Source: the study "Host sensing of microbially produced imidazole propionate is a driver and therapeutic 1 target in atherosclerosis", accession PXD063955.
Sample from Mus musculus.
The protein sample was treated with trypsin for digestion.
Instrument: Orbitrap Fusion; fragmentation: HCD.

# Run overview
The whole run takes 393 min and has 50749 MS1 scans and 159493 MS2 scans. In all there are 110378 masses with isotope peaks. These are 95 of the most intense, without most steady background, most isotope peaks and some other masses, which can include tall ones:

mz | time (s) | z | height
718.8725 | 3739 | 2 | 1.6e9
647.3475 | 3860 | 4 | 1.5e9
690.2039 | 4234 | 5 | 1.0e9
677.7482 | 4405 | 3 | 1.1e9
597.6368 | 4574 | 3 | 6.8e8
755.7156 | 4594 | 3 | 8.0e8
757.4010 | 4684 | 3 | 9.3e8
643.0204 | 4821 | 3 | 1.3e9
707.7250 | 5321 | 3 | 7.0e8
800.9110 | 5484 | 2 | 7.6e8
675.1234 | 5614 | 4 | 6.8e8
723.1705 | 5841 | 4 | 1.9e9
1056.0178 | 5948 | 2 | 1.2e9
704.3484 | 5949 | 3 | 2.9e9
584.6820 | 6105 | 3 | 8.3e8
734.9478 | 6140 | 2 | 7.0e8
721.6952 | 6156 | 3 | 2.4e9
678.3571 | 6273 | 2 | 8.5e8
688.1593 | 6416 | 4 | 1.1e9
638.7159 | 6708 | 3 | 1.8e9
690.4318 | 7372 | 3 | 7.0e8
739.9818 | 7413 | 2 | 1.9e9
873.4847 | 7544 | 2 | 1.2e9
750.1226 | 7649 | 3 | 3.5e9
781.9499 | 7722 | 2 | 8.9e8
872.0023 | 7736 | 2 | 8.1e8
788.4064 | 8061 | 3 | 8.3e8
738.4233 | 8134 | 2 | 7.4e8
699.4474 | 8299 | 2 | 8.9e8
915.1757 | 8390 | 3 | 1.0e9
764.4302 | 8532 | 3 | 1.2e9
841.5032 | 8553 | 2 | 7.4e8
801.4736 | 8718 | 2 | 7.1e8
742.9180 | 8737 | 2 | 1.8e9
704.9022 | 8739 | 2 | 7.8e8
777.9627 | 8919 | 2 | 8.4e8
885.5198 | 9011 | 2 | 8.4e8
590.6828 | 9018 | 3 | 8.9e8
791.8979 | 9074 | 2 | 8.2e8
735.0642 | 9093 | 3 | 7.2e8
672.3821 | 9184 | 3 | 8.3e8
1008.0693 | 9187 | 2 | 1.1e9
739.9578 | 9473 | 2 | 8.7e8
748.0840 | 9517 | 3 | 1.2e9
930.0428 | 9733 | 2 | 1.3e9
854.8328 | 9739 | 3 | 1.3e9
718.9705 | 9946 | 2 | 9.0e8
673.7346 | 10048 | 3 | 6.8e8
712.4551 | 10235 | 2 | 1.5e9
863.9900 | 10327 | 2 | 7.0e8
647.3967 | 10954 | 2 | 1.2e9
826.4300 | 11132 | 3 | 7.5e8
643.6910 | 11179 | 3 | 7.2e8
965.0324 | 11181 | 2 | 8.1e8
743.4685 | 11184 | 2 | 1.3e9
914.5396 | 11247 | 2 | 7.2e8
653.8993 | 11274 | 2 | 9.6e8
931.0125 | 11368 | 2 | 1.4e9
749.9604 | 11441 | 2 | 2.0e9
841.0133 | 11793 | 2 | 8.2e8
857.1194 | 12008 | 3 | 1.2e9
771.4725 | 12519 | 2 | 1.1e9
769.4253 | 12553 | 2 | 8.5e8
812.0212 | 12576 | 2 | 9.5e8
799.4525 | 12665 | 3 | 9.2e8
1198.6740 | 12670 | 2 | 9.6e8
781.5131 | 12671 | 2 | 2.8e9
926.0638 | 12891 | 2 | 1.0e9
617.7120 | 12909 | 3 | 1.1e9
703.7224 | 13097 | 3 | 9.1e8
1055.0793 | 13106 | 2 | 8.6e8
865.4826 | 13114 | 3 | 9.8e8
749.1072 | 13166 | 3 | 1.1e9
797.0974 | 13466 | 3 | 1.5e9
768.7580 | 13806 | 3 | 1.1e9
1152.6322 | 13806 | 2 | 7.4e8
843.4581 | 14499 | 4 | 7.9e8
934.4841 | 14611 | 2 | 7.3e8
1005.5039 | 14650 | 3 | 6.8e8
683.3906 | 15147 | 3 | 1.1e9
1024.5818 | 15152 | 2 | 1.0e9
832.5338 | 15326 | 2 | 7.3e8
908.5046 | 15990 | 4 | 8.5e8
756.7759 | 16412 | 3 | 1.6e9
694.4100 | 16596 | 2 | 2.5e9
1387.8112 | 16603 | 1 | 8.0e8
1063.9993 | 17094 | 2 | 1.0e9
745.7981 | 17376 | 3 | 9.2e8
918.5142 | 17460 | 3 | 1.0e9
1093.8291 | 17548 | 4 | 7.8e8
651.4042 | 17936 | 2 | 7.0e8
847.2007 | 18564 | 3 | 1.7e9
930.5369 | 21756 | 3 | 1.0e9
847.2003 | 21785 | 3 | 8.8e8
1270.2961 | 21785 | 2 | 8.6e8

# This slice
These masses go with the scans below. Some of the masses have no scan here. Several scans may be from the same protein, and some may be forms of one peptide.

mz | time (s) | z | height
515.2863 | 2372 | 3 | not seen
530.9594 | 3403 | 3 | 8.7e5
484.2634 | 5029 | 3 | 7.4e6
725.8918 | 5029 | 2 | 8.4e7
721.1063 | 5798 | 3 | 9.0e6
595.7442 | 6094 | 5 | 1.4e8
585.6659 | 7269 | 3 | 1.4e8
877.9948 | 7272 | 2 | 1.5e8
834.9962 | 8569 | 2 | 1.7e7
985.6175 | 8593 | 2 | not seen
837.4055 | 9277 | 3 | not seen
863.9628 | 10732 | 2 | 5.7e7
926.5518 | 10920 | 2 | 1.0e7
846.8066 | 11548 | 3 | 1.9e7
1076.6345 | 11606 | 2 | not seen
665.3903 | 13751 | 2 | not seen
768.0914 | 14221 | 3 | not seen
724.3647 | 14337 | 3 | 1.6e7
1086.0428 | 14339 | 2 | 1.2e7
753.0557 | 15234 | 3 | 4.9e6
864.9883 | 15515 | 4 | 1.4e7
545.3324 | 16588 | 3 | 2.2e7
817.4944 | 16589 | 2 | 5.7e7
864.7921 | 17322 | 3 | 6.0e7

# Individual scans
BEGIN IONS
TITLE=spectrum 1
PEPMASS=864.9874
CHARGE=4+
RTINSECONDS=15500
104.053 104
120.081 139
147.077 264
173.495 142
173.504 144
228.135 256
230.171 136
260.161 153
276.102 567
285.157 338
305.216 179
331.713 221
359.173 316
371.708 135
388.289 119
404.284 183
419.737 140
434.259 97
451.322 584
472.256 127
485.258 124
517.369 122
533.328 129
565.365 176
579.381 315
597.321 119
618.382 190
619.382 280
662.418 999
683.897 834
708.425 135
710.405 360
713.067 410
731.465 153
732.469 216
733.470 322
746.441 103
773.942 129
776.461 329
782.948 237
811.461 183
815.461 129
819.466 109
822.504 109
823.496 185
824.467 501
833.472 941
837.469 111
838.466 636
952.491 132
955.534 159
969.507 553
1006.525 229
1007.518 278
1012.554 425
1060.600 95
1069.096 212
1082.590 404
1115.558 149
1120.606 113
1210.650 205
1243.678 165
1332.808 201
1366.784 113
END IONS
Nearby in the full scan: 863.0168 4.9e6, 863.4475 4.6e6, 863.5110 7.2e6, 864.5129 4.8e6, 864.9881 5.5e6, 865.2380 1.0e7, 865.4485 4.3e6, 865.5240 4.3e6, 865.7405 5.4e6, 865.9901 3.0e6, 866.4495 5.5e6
Best candidate: [TMTpro]-QK[TMTpro]VEGSEPTTPFNLFIGNLNPNK[TMTpro]
How sure: 0.99
Marked peaks: 120.081: immonium F; 285.157: int. IGN; 305.216: whole tag; 331.713: y3++; 359.173: int. PFN; 451.322: y1; 472.256: int. PFNL; 565.365: y2; 619.382: b6++; 662.418: y3; 683.897: b7++; 773.942: b9-H2O++; 776.461: y4; 782.948: b9++; 824.467: b10-H2O++; 833.472: b10++; 955.534: b12++; 1012.554: b13++; 1069.096: b14++; 1366.784: b7
Further peaks fit a co-eluting peptide: [TMTpro]-EYLQMLQNGSLQ (2+), giving 147.077: y1; 260.161: y2; 597.321: b2; 710.405: b3; 838.466: b4; 969.507: b5; 1082.590: b6; 1210.650: b7

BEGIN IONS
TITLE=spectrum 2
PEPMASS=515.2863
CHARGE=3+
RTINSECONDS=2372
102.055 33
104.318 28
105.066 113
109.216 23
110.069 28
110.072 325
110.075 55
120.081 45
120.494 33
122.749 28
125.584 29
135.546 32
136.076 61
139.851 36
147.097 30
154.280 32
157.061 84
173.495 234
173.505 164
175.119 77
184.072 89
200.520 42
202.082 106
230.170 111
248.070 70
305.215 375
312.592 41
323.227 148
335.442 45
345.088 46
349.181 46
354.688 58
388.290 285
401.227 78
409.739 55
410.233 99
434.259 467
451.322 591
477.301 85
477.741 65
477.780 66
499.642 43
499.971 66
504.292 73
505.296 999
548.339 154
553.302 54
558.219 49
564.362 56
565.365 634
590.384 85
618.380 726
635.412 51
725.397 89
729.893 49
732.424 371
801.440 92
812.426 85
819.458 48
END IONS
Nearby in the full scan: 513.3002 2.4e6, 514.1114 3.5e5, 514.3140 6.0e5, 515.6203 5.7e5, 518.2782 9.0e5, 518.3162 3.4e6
Best candidate: [TMTpro]-EALNSC[Carbamidomethyl]NK[TMTpro]
How sure: 0.99
Marked peaks: 102.055: immonium E; 184.072: int. NS-H2O; 202.082: int. NS; 248.070: int. SC[Carbamidomethyl]; 305.215: whole tag; 354.688: y3-NH3++; 434.259: b1; 451.322: y1; 477.301: a2; 505.296: b2; 548.339: y2-NH3; 565.365: y2; 590.384: a3; 618.380: b3; 725.397: y3; 732.424: b4; 801.440: b5-H2O; 812.426: y4; 819.458: b5

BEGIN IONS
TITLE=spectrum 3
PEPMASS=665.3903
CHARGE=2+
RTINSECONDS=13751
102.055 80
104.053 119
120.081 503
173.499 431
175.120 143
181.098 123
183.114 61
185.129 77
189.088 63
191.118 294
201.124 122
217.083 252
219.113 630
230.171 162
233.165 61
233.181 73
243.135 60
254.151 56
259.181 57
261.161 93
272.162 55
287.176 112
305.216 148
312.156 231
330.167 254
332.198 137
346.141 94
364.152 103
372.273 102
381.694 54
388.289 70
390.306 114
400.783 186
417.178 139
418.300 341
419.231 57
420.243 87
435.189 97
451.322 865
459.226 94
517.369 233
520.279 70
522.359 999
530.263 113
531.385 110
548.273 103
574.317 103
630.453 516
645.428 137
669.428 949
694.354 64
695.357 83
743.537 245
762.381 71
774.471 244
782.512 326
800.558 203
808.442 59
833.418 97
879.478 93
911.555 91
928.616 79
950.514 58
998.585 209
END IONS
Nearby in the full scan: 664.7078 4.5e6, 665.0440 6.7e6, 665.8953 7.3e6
Best candidate: FAISELFAK[TMTpro]
How sure: 0.99
Marked peaks: 102.055: immonium E; 120.081: immonium F; 183.114: int. IS-H2O; 185.129: int. AI; 189.088: int. SE-CO; 191.118: a2; 201.124: int. IS; 217.083: int. SE; 219.113: b2; 233.165: int. LF-CO; 243.135: int. EL; 254.151: int. AIS-H2O; 261.161: int. LF; 272.162: int. AIS; 305.216: whole tag; 312.156: int. ISE-H2O; 330.167: int. ISE; 332.198: b3; 419.231: b4; 451.322: y1; 520.279: a5; 522.359: y2; 530.263: b5-H2O; 548.273: b5; 669.428: y3; 782.512: y4; 911.555: y5; 998.585: y6

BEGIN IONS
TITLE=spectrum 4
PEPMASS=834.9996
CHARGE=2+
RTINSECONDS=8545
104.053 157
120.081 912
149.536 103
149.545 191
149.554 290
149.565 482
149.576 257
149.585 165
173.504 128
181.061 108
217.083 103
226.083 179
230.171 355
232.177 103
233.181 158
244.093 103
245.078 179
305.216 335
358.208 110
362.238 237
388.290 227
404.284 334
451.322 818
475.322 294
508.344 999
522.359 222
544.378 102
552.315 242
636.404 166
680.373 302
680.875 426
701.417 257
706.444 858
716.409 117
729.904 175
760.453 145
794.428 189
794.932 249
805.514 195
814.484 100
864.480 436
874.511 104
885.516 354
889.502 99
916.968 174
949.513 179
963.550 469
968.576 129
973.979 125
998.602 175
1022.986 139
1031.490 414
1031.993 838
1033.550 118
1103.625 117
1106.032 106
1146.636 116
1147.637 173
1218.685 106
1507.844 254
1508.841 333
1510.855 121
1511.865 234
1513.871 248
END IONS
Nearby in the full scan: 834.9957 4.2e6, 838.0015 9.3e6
Best candidate: [TMTpro]-GPLEYVPSAK[TMTpro]
How sure: 0.90
Marked peaks: 305.216: whole tag; 362.238: b1; 451.322: y1; 522.359: y2; 544.378: a3; 701.417: b4; 706.444: y4; 805.514: y5; 864.480: b5; 963.550: b6; 968.576: y6; 1147.637: b8; 1218.685: b9
Further peaks fit a co-eluting peptide: [TMTpro]-GLGLDESGLAK[TMTpro] (2+), giving 475.322: b2; 760.453: b5; 889.502: b6; 1033.550: b8; 1146.636: b9

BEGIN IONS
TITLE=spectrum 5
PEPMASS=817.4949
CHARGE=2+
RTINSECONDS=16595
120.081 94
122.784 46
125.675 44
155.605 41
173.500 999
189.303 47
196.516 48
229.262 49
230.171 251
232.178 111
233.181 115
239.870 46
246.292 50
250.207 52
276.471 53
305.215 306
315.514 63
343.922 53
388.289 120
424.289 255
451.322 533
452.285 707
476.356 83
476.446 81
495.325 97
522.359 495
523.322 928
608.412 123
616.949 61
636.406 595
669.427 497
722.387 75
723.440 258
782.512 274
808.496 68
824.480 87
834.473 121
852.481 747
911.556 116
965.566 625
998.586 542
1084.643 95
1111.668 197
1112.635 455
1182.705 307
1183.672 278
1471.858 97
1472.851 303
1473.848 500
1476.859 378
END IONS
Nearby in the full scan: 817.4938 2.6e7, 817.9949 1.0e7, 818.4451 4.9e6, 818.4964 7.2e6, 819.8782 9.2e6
Against scan 3, the neutral mass is about 304.21 Da heavier. Shared peaks include that scan's y1, y2, y3, y4, y5 and y6. Shifted by that mass: that scan's b2 to 523.322, b3 to 636.406, b4 to 723.440, b5 to 852.481.
Best candidate: [TMTpro]-FAISELFAK[TMTpro]
How sure: 0.99
Marked peaks: 120.081: immonium F; 305.215: whole tag; 424.289: a1; 451.322: y1; 452.285: b1; 495.325: a2; 522.359: y2; 523.322: b2; 608.412: a3; 636.406: b3; 669.427: y3; 723.440: b4; 782.512: y4; 808.496: p-H2O++; 834.473: b5-H2O; 852.481: b5; 911.556: y5; 965.566: b6; 998.586: y6; 1084.643: a7; 1111.668: y7; 1112.635: b7; 1182.705: y8; 1183.672: b8

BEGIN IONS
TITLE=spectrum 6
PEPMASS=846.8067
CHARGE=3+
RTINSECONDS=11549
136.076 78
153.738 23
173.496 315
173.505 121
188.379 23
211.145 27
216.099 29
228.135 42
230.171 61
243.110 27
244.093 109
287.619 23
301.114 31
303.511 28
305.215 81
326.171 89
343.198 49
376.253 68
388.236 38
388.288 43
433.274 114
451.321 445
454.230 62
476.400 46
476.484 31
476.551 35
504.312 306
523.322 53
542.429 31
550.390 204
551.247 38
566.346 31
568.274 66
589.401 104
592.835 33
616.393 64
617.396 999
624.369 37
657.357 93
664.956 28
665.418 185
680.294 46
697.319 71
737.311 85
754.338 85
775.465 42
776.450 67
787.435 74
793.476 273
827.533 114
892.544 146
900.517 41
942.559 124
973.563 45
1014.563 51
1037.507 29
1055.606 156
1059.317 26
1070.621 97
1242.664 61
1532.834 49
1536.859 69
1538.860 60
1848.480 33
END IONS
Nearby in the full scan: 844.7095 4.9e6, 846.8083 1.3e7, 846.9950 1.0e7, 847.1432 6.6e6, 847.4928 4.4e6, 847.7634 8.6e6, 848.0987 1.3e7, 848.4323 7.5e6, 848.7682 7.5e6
Best candidate: [TMTpro]-QAIPLDQNEGIYVQDVK[TMTpro]
How sure: 0.99
Marked peaks: 136.076: immonium Y; 211.145: int. IP; 216.099: int. DQ-CO; 228.135: int. VQ; 243.110: int. QN; 244.093: int. DQ; 301.114: int. NEG; 305.215: whole tag; 326.171: int. PLD; 388.236: y4-H2O++; 433.274: b1; 451.321: y1; 454.230: int. PLDQ; 504.312: b2; 550.390: y2; 568.274: int. PLDQN; 589.401: a3; 617.396: b3; 665.418: y3; 697.319: int. PLDQNE; 775.465: y4-H2O; 776.450: y4-NH3; 793.476: y4; 827.533: b5; 892.544: y5; 942.559: b6; 1055.606: y6; 1070.621: b7

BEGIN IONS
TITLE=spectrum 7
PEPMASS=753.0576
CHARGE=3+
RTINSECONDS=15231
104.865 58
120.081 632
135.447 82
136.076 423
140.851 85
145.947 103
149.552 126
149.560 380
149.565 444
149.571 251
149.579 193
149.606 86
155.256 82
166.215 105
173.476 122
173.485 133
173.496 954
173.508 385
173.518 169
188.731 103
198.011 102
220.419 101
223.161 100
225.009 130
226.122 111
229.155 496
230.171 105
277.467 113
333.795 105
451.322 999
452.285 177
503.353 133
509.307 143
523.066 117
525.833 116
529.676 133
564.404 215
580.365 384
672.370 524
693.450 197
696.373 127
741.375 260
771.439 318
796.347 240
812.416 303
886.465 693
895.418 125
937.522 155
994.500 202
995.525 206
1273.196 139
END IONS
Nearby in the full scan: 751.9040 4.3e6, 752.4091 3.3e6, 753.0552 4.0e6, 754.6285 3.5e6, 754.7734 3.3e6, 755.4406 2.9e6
Best candidate: [TMTpro]-FGYVDFESAEDLEK[TMTpro]
How sure: 0.99
Marked peaks: 120.081: immonium F; 136.076: immonium Y; 451.322: y1; 452.285: b1; 509.307: b2; 580.365: y2; 672.370: b3; 693.450: y3; 771.439: b4; 886.465: b5; 937.522: y5

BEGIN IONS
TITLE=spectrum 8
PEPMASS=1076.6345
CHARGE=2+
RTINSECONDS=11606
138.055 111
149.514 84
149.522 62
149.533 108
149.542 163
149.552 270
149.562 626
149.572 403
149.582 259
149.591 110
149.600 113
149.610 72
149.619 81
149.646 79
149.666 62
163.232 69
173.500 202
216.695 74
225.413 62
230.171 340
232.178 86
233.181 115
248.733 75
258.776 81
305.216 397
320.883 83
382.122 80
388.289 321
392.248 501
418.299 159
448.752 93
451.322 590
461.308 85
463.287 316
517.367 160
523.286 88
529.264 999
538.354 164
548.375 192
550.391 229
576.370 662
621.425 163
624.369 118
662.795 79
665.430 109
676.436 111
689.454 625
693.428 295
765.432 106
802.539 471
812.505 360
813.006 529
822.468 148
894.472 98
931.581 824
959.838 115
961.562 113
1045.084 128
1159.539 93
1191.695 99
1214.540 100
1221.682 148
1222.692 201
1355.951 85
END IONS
Best candidate: [TMTpro]-SALIIEQRELEDK[TMTpro]
How sure: 0.90
Marked peaks: 305.216: whole tag; 392.248: b1; 451.322: y1; 463.287: b2; 548.375: a3; 576.370: b3; 689.454: b4; 802.539: b5; 931.581: b6; 1221.682: y7; 1222.692: y7 M+1

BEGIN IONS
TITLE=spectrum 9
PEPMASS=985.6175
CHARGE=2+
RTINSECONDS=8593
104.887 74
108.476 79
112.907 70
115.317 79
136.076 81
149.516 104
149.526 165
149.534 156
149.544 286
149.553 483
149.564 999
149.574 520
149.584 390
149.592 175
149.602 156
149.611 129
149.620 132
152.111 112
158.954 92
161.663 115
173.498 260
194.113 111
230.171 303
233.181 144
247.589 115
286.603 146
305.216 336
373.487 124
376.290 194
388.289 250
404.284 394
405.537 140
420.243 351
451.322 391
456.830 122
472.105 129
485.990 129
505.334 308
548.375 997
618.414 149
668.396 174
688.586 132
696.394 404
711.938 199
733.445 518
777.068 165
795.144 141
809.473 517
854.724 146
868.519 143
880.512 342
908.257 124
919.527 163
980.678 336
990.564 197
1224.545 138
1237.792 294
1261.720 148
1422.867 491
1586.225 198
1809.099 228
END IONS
Best candidate: [TMTpro]-VTLDWAK[TMTpro]PK[TMTpro]
How sure: 0.99
Marked peaks: 305.216: whole tag; 376.290: a1; 404.284: b1; 451.322: y1; 505.334: b2; 548.375: y2; 618.414: b3; 668.396: y6-NH3++; 711.938: b7++; 733.445: b4; 919.527: b5; 980.678: y3; 990.564: b6; 1237.792: y5; 1422.867: b7

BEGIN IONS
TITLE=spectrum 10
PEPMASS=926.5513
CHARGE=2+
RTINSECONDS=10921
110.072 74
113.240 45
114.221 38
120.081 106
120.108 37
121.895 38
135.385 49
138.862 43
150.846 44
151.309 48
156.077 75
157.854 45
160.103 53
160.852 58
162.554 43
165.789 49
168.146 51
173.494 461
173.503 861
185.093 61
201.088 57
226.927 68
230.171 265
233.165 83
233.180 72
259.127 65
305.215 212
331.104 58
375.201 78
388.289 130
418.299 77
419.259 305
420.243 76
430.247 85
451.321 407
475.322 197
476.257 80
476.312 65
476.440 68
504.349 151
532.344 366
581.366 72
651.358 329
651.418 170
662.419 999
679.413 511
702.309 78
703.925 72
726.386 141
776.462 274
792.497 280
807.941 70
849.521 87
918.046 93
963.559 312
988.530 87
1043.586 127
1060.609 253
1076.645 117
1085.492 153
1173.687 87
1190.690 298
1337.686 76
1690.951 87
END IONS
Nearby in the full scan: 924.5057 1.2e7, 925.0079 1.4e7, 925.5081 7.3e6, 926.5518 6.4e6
Compared with scan 1, the neutral mass is about 1604.83 Da lighter. Shared peaks include scan 1's y1, y3 and y4.
Best candidate: [TMTpro]-NLFIGNLNPNK[TMTpro]
How sure: 0.99
Marked peaks: 120.081: immonium F; 305.215: whole tag; 419.259: b1; 451.321: y1; 504.349: a2; 532.344: b2; 651.418: a3; 662.419: y3; 679.413: b3; 776.462: y4; 792.497: b4; 849.521: b5; 918.046: p-NH3++; 963.559: b6; 1043.586: y7-NH3; 1060.609: y7; 1076.645: b7; 1173.687: y8; 1190.690: b8

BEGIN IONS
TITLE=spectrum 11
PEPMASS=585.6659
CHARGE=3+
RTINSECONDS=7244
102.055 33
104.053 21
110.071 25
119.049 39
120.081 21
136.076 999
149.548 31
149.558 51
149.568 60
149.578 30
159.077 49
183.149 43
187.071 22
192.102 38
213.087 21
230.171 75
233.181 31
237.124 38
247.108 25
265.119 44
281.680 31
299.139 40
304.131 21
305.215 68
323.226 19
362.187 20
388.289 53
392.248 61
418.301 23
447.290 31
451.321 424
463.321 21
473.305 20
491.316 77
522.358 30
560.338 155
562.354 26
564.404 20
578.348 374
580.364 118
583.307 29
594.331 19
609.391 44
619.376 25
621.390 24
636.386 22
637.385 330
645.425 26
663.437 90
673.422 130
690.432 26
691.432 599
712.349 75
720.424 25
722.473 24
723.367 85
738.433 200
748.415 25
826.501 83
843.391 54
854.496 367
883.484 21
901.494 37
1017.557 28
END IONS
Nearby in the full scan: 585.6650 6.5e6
Best candidate: [TMTpro]-SVSLYYTGEK[TMTpro]
How sure: 0.99
Marked peaks: 102.055: immonium E; 136.076: immonium Y; 159.077: int. TG; 187.071: int. GE; 237.124: int. YT-CO; 247.108: int. YT-H2O; 265.119: int. YT; 281.680: y2-H2O++; 305.215: whole tag; 392.248: b1; 451.321: y1; 463.321: a2; 473.305: b2-H2O; 491.316: b2; 560.338: b3-H2O; 562.354: y2-H2O; 578.348: b3; 580.364: y2; 619.376: y3-H2O; 637.385: y3; 663.437: a4; 673.422: b4-H2O; 691.432: b4; 720.424: y4-H2O; 738.433: y4; 826.501: a5; 854.496: b5; 883.484: y5-H2O; 901.494: y5; 1017.557: b6

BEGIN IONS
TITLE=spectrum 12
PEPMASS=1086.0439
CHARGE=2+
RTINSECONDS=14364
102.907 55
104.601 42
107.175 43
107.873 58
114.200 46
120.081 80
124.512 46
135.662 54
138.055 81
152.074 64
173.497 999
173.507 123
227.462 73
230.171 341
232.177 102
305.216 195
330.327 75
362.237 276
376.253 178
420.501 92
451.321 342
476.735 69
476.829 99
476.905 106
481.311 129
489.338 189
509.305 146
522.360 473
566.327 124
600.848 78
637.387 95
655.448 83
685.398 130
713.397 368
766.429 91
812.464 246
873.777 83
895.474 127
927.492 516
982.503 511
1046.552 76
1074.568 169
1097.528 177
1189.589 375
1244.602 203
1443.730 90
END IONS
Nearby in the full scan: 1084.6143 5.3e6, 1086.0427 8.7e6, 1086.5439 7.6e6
Best candidate: [TMTpro]-GFGFVDFN[Deamidated]SEEDAK[TMTpro]
How sure: 0.99
Marked peaks: 120.081: immonium F; 305.216: whole tag; 362.237: b1; 451.321: y1; 481.311: a2; 509.305: b2; 522.360: y2; 566.327: b3; 637.387: y3; 685.398: a4; 713.397: b4; 766.429: y4; 812.464: b5; 895.474: y5; 927.492: b6; 982.503: y6; 1074.568: b7; 1097.528: y7; 1189.589: b8; 1244.602: y8

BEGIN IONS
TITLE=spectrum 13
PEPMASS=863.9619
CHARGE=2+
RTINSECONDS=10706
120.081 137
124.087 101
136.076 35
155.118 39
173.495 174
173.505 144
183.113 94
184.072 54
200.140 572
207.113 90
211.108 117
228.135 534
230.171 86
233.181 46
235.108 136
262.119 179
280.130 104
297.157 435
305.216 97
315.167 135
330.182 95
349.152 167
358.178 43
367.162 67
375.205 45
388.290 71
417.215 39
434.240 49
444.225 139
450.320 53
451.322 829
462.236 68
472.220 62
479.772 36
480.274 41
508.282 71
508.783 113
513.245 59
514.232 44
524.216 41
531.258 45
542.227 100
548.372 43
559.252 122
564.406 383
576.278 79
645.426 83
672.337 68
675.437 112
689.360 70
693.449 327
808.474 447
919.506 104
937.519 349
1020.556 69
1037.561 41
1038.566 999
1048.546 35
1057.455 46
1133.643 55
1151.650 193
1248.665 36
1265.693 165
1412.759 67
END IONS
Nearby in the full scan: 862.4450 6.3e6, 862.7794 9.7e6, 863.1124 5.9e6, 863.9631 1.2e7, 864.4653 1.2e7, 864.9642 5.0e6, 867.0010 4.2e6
Best candidate: NLSFNITEDELK[TMTpro]
How sure: 0.99
Marked peaks: 120.081: immonium F; 200.140: a2; 207.113: int. SF-CO; 211.108: b2-NH3; 228.135: b2; 235.108: int. SF; 262.119: int. FN; 297.157: b3-H2O; 305.216: whole tag; 315.167: b3; 349.152: int. SFN; 375.205: int. FNI; 434.240: a4; 444.225: b4-H2O; 451.322: y1; 462.236: b4; 559.252: b5-NH3; 564.406: y2; 576.278: b5; 672.337: b6-NH3; 675.437: y3-H2O; 689.360: b6; 693.449: y3; 808.474: y4; 919.506: y5-H2O; 937.519: y5; 1020.556: y6-H2O; 1038.566: y6; 1133.643: y7-H2O; 1151.650: y7; 1248.665: y8-NH3; 1265.693: y8; 1412.759: y9

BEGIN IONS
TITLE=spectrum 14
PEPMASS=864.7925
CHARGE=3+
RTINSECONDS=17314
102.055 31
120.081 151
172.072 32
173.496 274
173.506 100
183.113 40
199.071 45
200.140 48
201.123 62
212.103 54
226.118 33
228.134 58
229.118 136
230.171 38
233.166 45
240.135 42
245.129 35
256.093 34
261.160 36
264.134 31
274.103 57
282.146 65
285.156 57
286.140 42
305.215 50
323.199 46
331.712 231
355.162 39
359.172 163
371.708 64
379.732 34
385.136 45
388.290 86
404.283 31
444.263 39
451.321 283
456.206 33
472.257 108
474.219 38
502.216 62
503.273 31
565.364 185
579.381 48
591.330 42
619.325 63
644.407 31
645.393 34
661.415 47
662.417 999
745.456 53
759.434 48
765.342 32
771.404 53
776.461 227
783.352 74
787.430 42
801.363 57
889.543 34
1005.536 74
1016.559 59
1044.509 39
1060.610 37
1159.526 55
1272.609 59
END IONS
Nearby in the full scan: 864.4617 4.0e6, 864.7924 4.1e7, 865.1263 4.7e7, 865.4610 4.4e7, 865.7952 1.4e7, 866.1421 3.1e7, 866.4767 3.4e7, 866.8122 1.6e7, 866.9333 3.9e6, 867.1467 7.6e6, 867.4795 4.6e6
Relative to scan 10, the neutral mass is about 740.27 Da heavier. Recurring here: that scan's y1, y3, y4 and y7. Moved by the same mass: scan 10's b1 to 1159.526 (b11 here), b2 to 1272.609 (b12 here).
Best candidate: VEGSEPTTPFNLFIGNLNPNK[TMTpro]
How sure: 0.99
Marked peaks: 102.055: immonium E; 120.081: immonium F; 172.072: int. GN; 200.140: int. NL-CO; 201.123: a2; 212.103: int. NP; 228.134: int. NL; 229.118: b2; 233.166: int. LF-CO; 245.129: int. PF; 256.093: int. EGS-H2O; 261.160: int. LF; 274.103: int. EGS; 285.156: int. IGN; 286.140: b3; 305.215: whole tag; 323.199: y3-NH3++; 331.712: y3++; 355.162: b4-H2O; 359.172: int. PFN; 451.321: y1; 472.257: int. PFNL; 474.219: a5; 502.216: b5; 565.364: y2; 619.325: int. PFNLF; 644.407: y3-H2O; 645.393: y3-NH3; 662.417: y3; 759.434: y4-NH3; 776.461: y4; 783.352: b8-H2O; 801.363: b8; 889.543: y5; 1060.610: y7; 1159.526: b11; 1272.609: b12

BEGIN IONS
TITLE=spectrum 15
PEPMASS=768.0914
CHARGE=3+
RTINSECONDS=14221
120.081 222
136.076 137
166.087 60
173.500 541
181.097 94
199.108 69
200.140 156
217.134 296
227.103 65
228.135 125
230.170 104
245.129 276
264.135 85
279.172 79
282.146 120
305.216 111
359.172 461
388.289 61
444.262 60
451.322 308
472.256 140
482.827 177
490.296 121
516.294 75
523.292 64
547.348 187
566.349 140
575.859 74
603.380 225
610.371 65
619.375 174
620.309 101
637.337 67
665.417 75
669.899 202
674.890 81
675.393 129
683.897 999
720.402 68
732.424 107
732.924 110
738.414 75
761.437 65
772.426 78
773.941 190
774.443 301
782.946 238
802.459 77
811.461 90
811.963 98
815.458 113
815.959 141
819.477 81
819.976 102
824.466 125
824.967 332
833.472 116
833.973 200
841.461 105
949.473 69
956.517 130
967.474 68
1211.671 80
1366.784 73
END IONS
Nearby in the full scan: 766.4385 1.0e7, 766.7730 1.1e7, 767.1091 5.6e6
Against scan 1, the neutral mass is about 1154.67 Da lighter. Shared peaks include scan 1's b6++, b7, b7++, b9++ and b10++.
Best candidate: [TMTpro]-QK[TMTpro]VEGSEPTTPFNLF
How sure: 0.99
Marked peaks: 120.081: immonium F; 166.087: y1; 279.172: y2; 305.216: whole tag; 359.172: int. PFN; 472.256: int. PFNL; 482.827: b3++; 547.348: b4++; 575.859: b5++; 610.371: b6-H2O++; 619.375: b6++; 620.309: y5-NH3; 637.337: y5; 674.890: b7-H2O++; 675.393: b7-H2O++ M+1; 683.897: b7++; 732.424: b8++; 732.924: b8++ M+1; 773.941: b9-H2O++; 774.443: b9-H2O++ M+1; 782.946: b9++; 824.466: b10-H2O++; 833.472: b10++; 833.973: b10++ M+1; 1366.784: b7

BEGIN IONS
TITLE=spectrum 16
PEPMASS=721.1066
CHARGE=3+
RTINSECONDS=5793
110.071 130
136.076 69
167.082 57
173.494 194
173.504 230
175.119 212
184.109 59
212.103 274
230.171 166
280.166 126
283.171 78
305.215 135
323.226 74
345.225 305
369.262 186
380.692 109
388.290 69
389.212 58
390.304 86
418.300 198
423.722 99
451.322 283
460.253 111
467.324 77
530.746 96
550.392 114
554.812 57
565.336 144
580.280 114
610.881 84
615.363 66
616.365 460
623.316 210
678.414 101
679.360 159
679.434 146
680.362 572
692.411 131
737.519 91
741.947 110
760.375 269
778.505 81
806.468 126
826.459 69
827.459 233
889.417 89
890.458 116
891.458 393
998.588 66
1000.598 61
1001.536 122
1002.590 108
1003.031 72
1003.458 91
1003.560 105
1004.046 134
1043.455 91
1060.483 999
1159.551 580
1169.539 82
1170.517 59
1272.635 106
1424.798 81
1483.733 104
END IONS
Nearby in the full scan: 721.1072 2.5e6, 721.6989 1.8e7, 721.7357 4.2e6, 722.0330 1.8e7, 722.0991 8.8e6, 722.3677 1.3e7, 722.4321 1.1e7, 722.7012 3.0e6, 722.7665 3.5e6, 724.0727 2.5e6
Best candidate: [TMTpro]-K[TMTpro]PVTEGYVEVK[TMTpro]
How sure: 0.99
Marked peaks: 136.076: immonium Y; 305.215: whole tag; 369.262: b1++; 451.322: y1; 467.324: b3++; 550.392: y2; 610.881: b6++; 679.434: y3; 692.411: b7++; 737.519: b1; 741.947: b8++; 778.505: y4; 806.468: b9++; 998.588: y6; 1424.798: y10
Further peaks fit a co-eluting peptide: [TMTpro]-IM[Oxidation]DPNIVGNEHYDVAR (3+), giving 175.119: y1; 345.225: y3; 460.253: y4; 565.336: b2; 623.316: y5; 680.362: b3; 760.375: y6; 889.417: y7; 891.458: b5; 1003.458: y8; 1060.483: y9; 1159.551: y10; 1272.635: y11; 1483.733: y13

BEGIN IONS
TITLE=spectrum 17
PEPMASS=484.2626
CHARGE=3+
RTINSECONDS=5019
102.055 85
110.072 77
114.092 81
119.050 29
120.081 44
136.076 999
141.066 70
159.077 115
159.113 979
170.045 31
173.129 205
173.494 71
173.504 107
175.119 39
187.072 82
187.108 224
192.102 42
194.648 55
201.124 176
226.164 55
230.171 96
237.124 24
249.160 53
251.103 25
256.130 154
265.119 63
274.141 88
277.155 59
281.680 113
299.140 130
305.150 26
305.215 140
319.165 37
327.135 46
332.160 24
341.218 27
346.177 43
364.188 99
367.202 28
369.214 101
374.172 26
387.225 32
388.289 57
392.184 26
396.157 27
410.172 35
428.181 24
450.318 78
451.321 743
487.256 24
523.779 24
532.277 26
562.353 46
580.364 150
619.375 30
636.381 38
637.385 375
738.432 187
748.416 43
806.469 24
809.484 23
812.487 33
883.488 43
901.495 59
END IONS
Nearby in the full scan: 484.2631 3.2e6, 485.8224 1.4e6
Against scan 11, the neutral mass is about 304.21 Da lighter. Recurring here: scan 11's y1, y2, y3, y4 and y5. Moved by the same mass: that scan's b2 to 187.108, b3 to 274.141, b4 to 387.225.
Best candidate: SVSLYYTGEK[TMTpro]
How sure: 0.99
Marked peaks: 102.055: immonium E; 136.076: immonium Y; 141.066: int. TG-H2O; 159.077: int. TG; 159.113: a2; 173.129: int. SL-CO; 187.072: int. GE; 187.108: b2; 201.124: int. SL; 226.164: y1++; 237.124: int. YT-CO; 249.160: int. LY-CO; 256.130: b3-H2O; 265.119: int. YT; 274.141: b3; 277.155: int. LY; 281.680: y2-H2O++; 299.140: int. YY-CO; 305.215: whole tag; 327.135: int. YY; 346.177: int. SLY-H2O; 364.188: int. SLY; 369.214: b4-H2O; 387.225: b4; 410.172: int. YYT-H2O; 428.181: int. YYT; 451.321: y1; 523.779: y6-H2O++; 532.277: b5-H2O; 562.353: y2-H2O; 580.364: y2; 619.375: y3-H2O; 637.385: y3; 738.432: y4; 883.488: y5-H2O; 901.495: y5

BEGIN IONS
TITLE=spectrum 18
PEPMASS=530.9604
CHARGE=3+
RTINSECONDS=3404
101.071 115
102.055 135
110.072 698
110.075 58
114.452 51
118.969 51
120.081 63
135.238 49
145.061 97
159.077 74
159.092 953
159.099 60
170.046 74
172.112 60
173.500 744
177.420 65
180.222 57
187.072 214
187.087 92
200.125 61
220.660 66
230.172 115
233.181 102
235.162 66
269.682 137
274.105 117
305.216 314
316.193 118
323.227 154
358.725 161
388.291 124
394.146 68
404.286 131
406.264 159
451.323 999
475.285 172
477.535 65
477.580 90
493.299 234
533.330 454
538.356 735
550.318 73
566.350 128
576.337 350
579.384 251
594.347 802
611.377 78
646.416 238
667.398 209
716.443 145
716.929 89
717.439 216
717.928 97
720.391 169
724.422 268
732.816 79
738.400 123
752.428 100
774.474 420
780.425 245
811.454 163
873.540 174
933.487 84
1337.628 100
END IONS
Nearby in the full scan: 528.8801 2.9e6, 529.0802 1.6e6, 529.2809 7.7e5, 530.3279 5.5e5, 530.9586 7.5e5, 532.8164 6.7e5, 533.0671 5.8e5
Best candidate: [TMTpro]-TSTWSGESK[TMTpro]
How sure: 0.99
Marked peaks: 102.055: immonium E; 145.061: int. SG; 159.077: int. GE-CO; 159.092: immonium W; 187.072: int. GE; 269.682: y2++; 274.105: int. SGE; 305.216: whole tag; 406.264: b1; 451.323: y1; 475.285: b2-H2O; 493.299: b2; 538.356: y2; 566.350: a3; 576.337: b3-H2O; 594.347: b3; 667.398: y3; 724.422: y4; 752.428: a4; 780.425: b4; 811.454: y5
Further peaks fit a co-eluting peptide: [TMTpro]-VEIQVHQK[TMTpro] (3+), giving 533.330: b2; 579.384: y2; 646.416: b3; 716.443: y3; 774.474: b4; 873.540: b5

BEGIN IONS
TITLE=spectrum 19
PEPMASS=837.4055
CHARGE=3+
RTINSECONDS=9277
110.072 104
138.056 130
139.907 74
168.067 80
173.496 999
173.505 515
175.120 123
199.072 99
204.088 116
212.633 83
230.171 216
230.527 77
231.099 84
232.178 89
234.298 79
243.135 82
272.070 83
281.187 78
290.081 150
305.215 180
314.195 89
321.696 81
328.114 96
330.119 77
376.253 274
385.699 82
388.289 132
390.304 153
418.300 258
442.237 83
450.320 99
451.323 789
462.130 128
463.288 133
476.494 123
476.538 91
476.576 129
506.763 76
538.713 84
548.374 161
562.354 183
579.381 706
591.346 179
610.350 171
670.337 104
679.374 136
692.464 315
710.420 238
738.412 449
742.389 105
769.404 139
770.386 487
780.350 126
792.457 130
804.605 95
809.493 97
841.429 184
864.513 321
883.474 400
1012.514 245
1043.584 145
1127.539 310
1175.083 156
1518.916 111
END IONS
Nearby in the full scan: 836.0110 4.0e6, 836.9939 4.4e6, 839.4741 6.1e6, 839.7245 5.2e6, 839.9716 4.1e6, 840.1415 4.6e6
Best candidate: [TMTpro]-ASFC[Carbamidomethyl]LEDTEC[Carbamidomethyl]EGDIQK[TMTpro]
How sure: 0.99
Marked peaks: 305.215: whole tag; 376.253: b1; 451.323: y1; 462.130: int. C[Carbamidomethyl]EGD; 463.288: b2; 562.354: y2-NH3; 579.381: y2; 610.350: b3; 692.464: y3; 742.389: a4; 770.386: b4; 864.513: y5; 883.474: b5; 1012.514: b6; 1127.539: b7

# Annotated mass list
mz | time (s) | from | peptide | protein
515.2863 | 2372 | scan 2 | [TMTpro]-EALNSC[Carbamidomethyl]NK[TMTpro] | Ncl
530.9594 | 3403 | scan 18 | [TMTpro]-TSTWSGESK[TMTpro] | Ncl
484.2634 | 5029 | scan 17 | SVSLYYTGEK[TMTpro] | Ncl
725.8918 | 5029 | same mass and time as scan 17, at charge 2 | SVSLYYTGEK[TMTpro] | Ncl
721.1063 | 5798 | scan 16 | [TMTpro]-K[TMTpro]PVTEGYVEVK[TMTpro] | Loxl2
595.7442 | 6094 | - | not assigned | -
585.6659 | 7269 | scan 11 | [TMTpro]-SVSLYYTGEK[TMTpro] | Ncl
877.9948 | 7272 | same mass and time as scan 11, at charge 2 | [TMTpro]-SVSLYYTGEK[TMTpro] | Ncl
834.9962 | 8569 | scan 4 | [TMTpro]-GPLEYVPSAK[TMTpro] | Mvp
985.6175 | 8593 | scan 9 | [TMTpro]-VTLDWAK[TMTpro]PK[TMTpro] | Ncl
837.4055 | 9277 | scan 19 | [TMTpro]-ASFC[Carbamidomethyl]LEDTEC[Carbamidomethyl]EGDIQK[TMTpro] | Loxl2
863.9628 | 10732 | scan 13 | NLSFNITEDELK[TMTpro] | Ncl
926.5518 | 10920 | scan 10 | [TMTpro]-NLFIGNLNPNK[TMTpro] | Ncl
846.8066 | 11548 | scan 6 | [TMTpro]-QAIPLDQNEGIYVQDVK[TMTpro] | Mvp
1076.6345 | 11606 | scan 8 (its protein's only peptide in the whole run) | [TMTpro]-SALIIEQRELEDK[TMTpro] | Shroom2 (rests on one peptide)
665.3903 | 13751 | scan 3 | FAISELFAK[TMTpro] | Ncl
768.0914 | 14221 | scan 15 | [TMTpro]-QK[TMTpro]VEGSEPTTPFNLF | Ncl
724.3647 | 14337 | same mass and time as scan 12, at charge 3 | [TMTpro]-GFGFVDFN[Deamidated]SEEDAK[TMTpro] | Ncl
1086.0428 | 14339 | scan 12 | [TMTpro]-GFGFVDFN[Deamidated]SEEDAK[TMTpro] | Ncl
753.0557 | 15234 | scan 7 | [TMTpro]-FGYVDFESAEDLEK[TMTpro] | Ncl
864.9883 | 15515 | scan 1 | [TMTpro]-QK[TMTpro]VEGSEPTTPFNLFIGNLNPNK[TMTpro] | Ncl
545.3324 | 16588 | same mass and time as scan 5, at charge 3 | [TMTpro]-FAISELFAK[TMTpro] | Ncl
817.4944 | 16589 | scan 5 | [TMTpro]-FAISELFAK[TMTpro] | Ncl
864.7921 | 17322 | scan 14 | VEGSEPTTPFNLFIGNLNPNK[TMTpro] | Ncl

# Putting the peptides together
- Scans 1, 2, 3, 5, 7, 9, 10, 11, 12, 13, 14, 15, 17 and 18: 12 peptides of Nucleolin (Ncl, P09405). These scans cover residues 298-320, 327-335, 351-364, 401-412, 460-469, 479-487, 539-546, 608-621 and 637-645 of its 707 residues.
- Scans 4 and 6: 2 peptides of Major vault protein (Mvp, Q9EQK5). These scans cover residues 361-370 and 378-394 of its 861 residues.
- Scans 16 and 19: 2 peptides of Lysyl oxidase homolog 2 (Loxl2, P58022). These scans cover residues 202-212 and 656-671 of its 776 residues.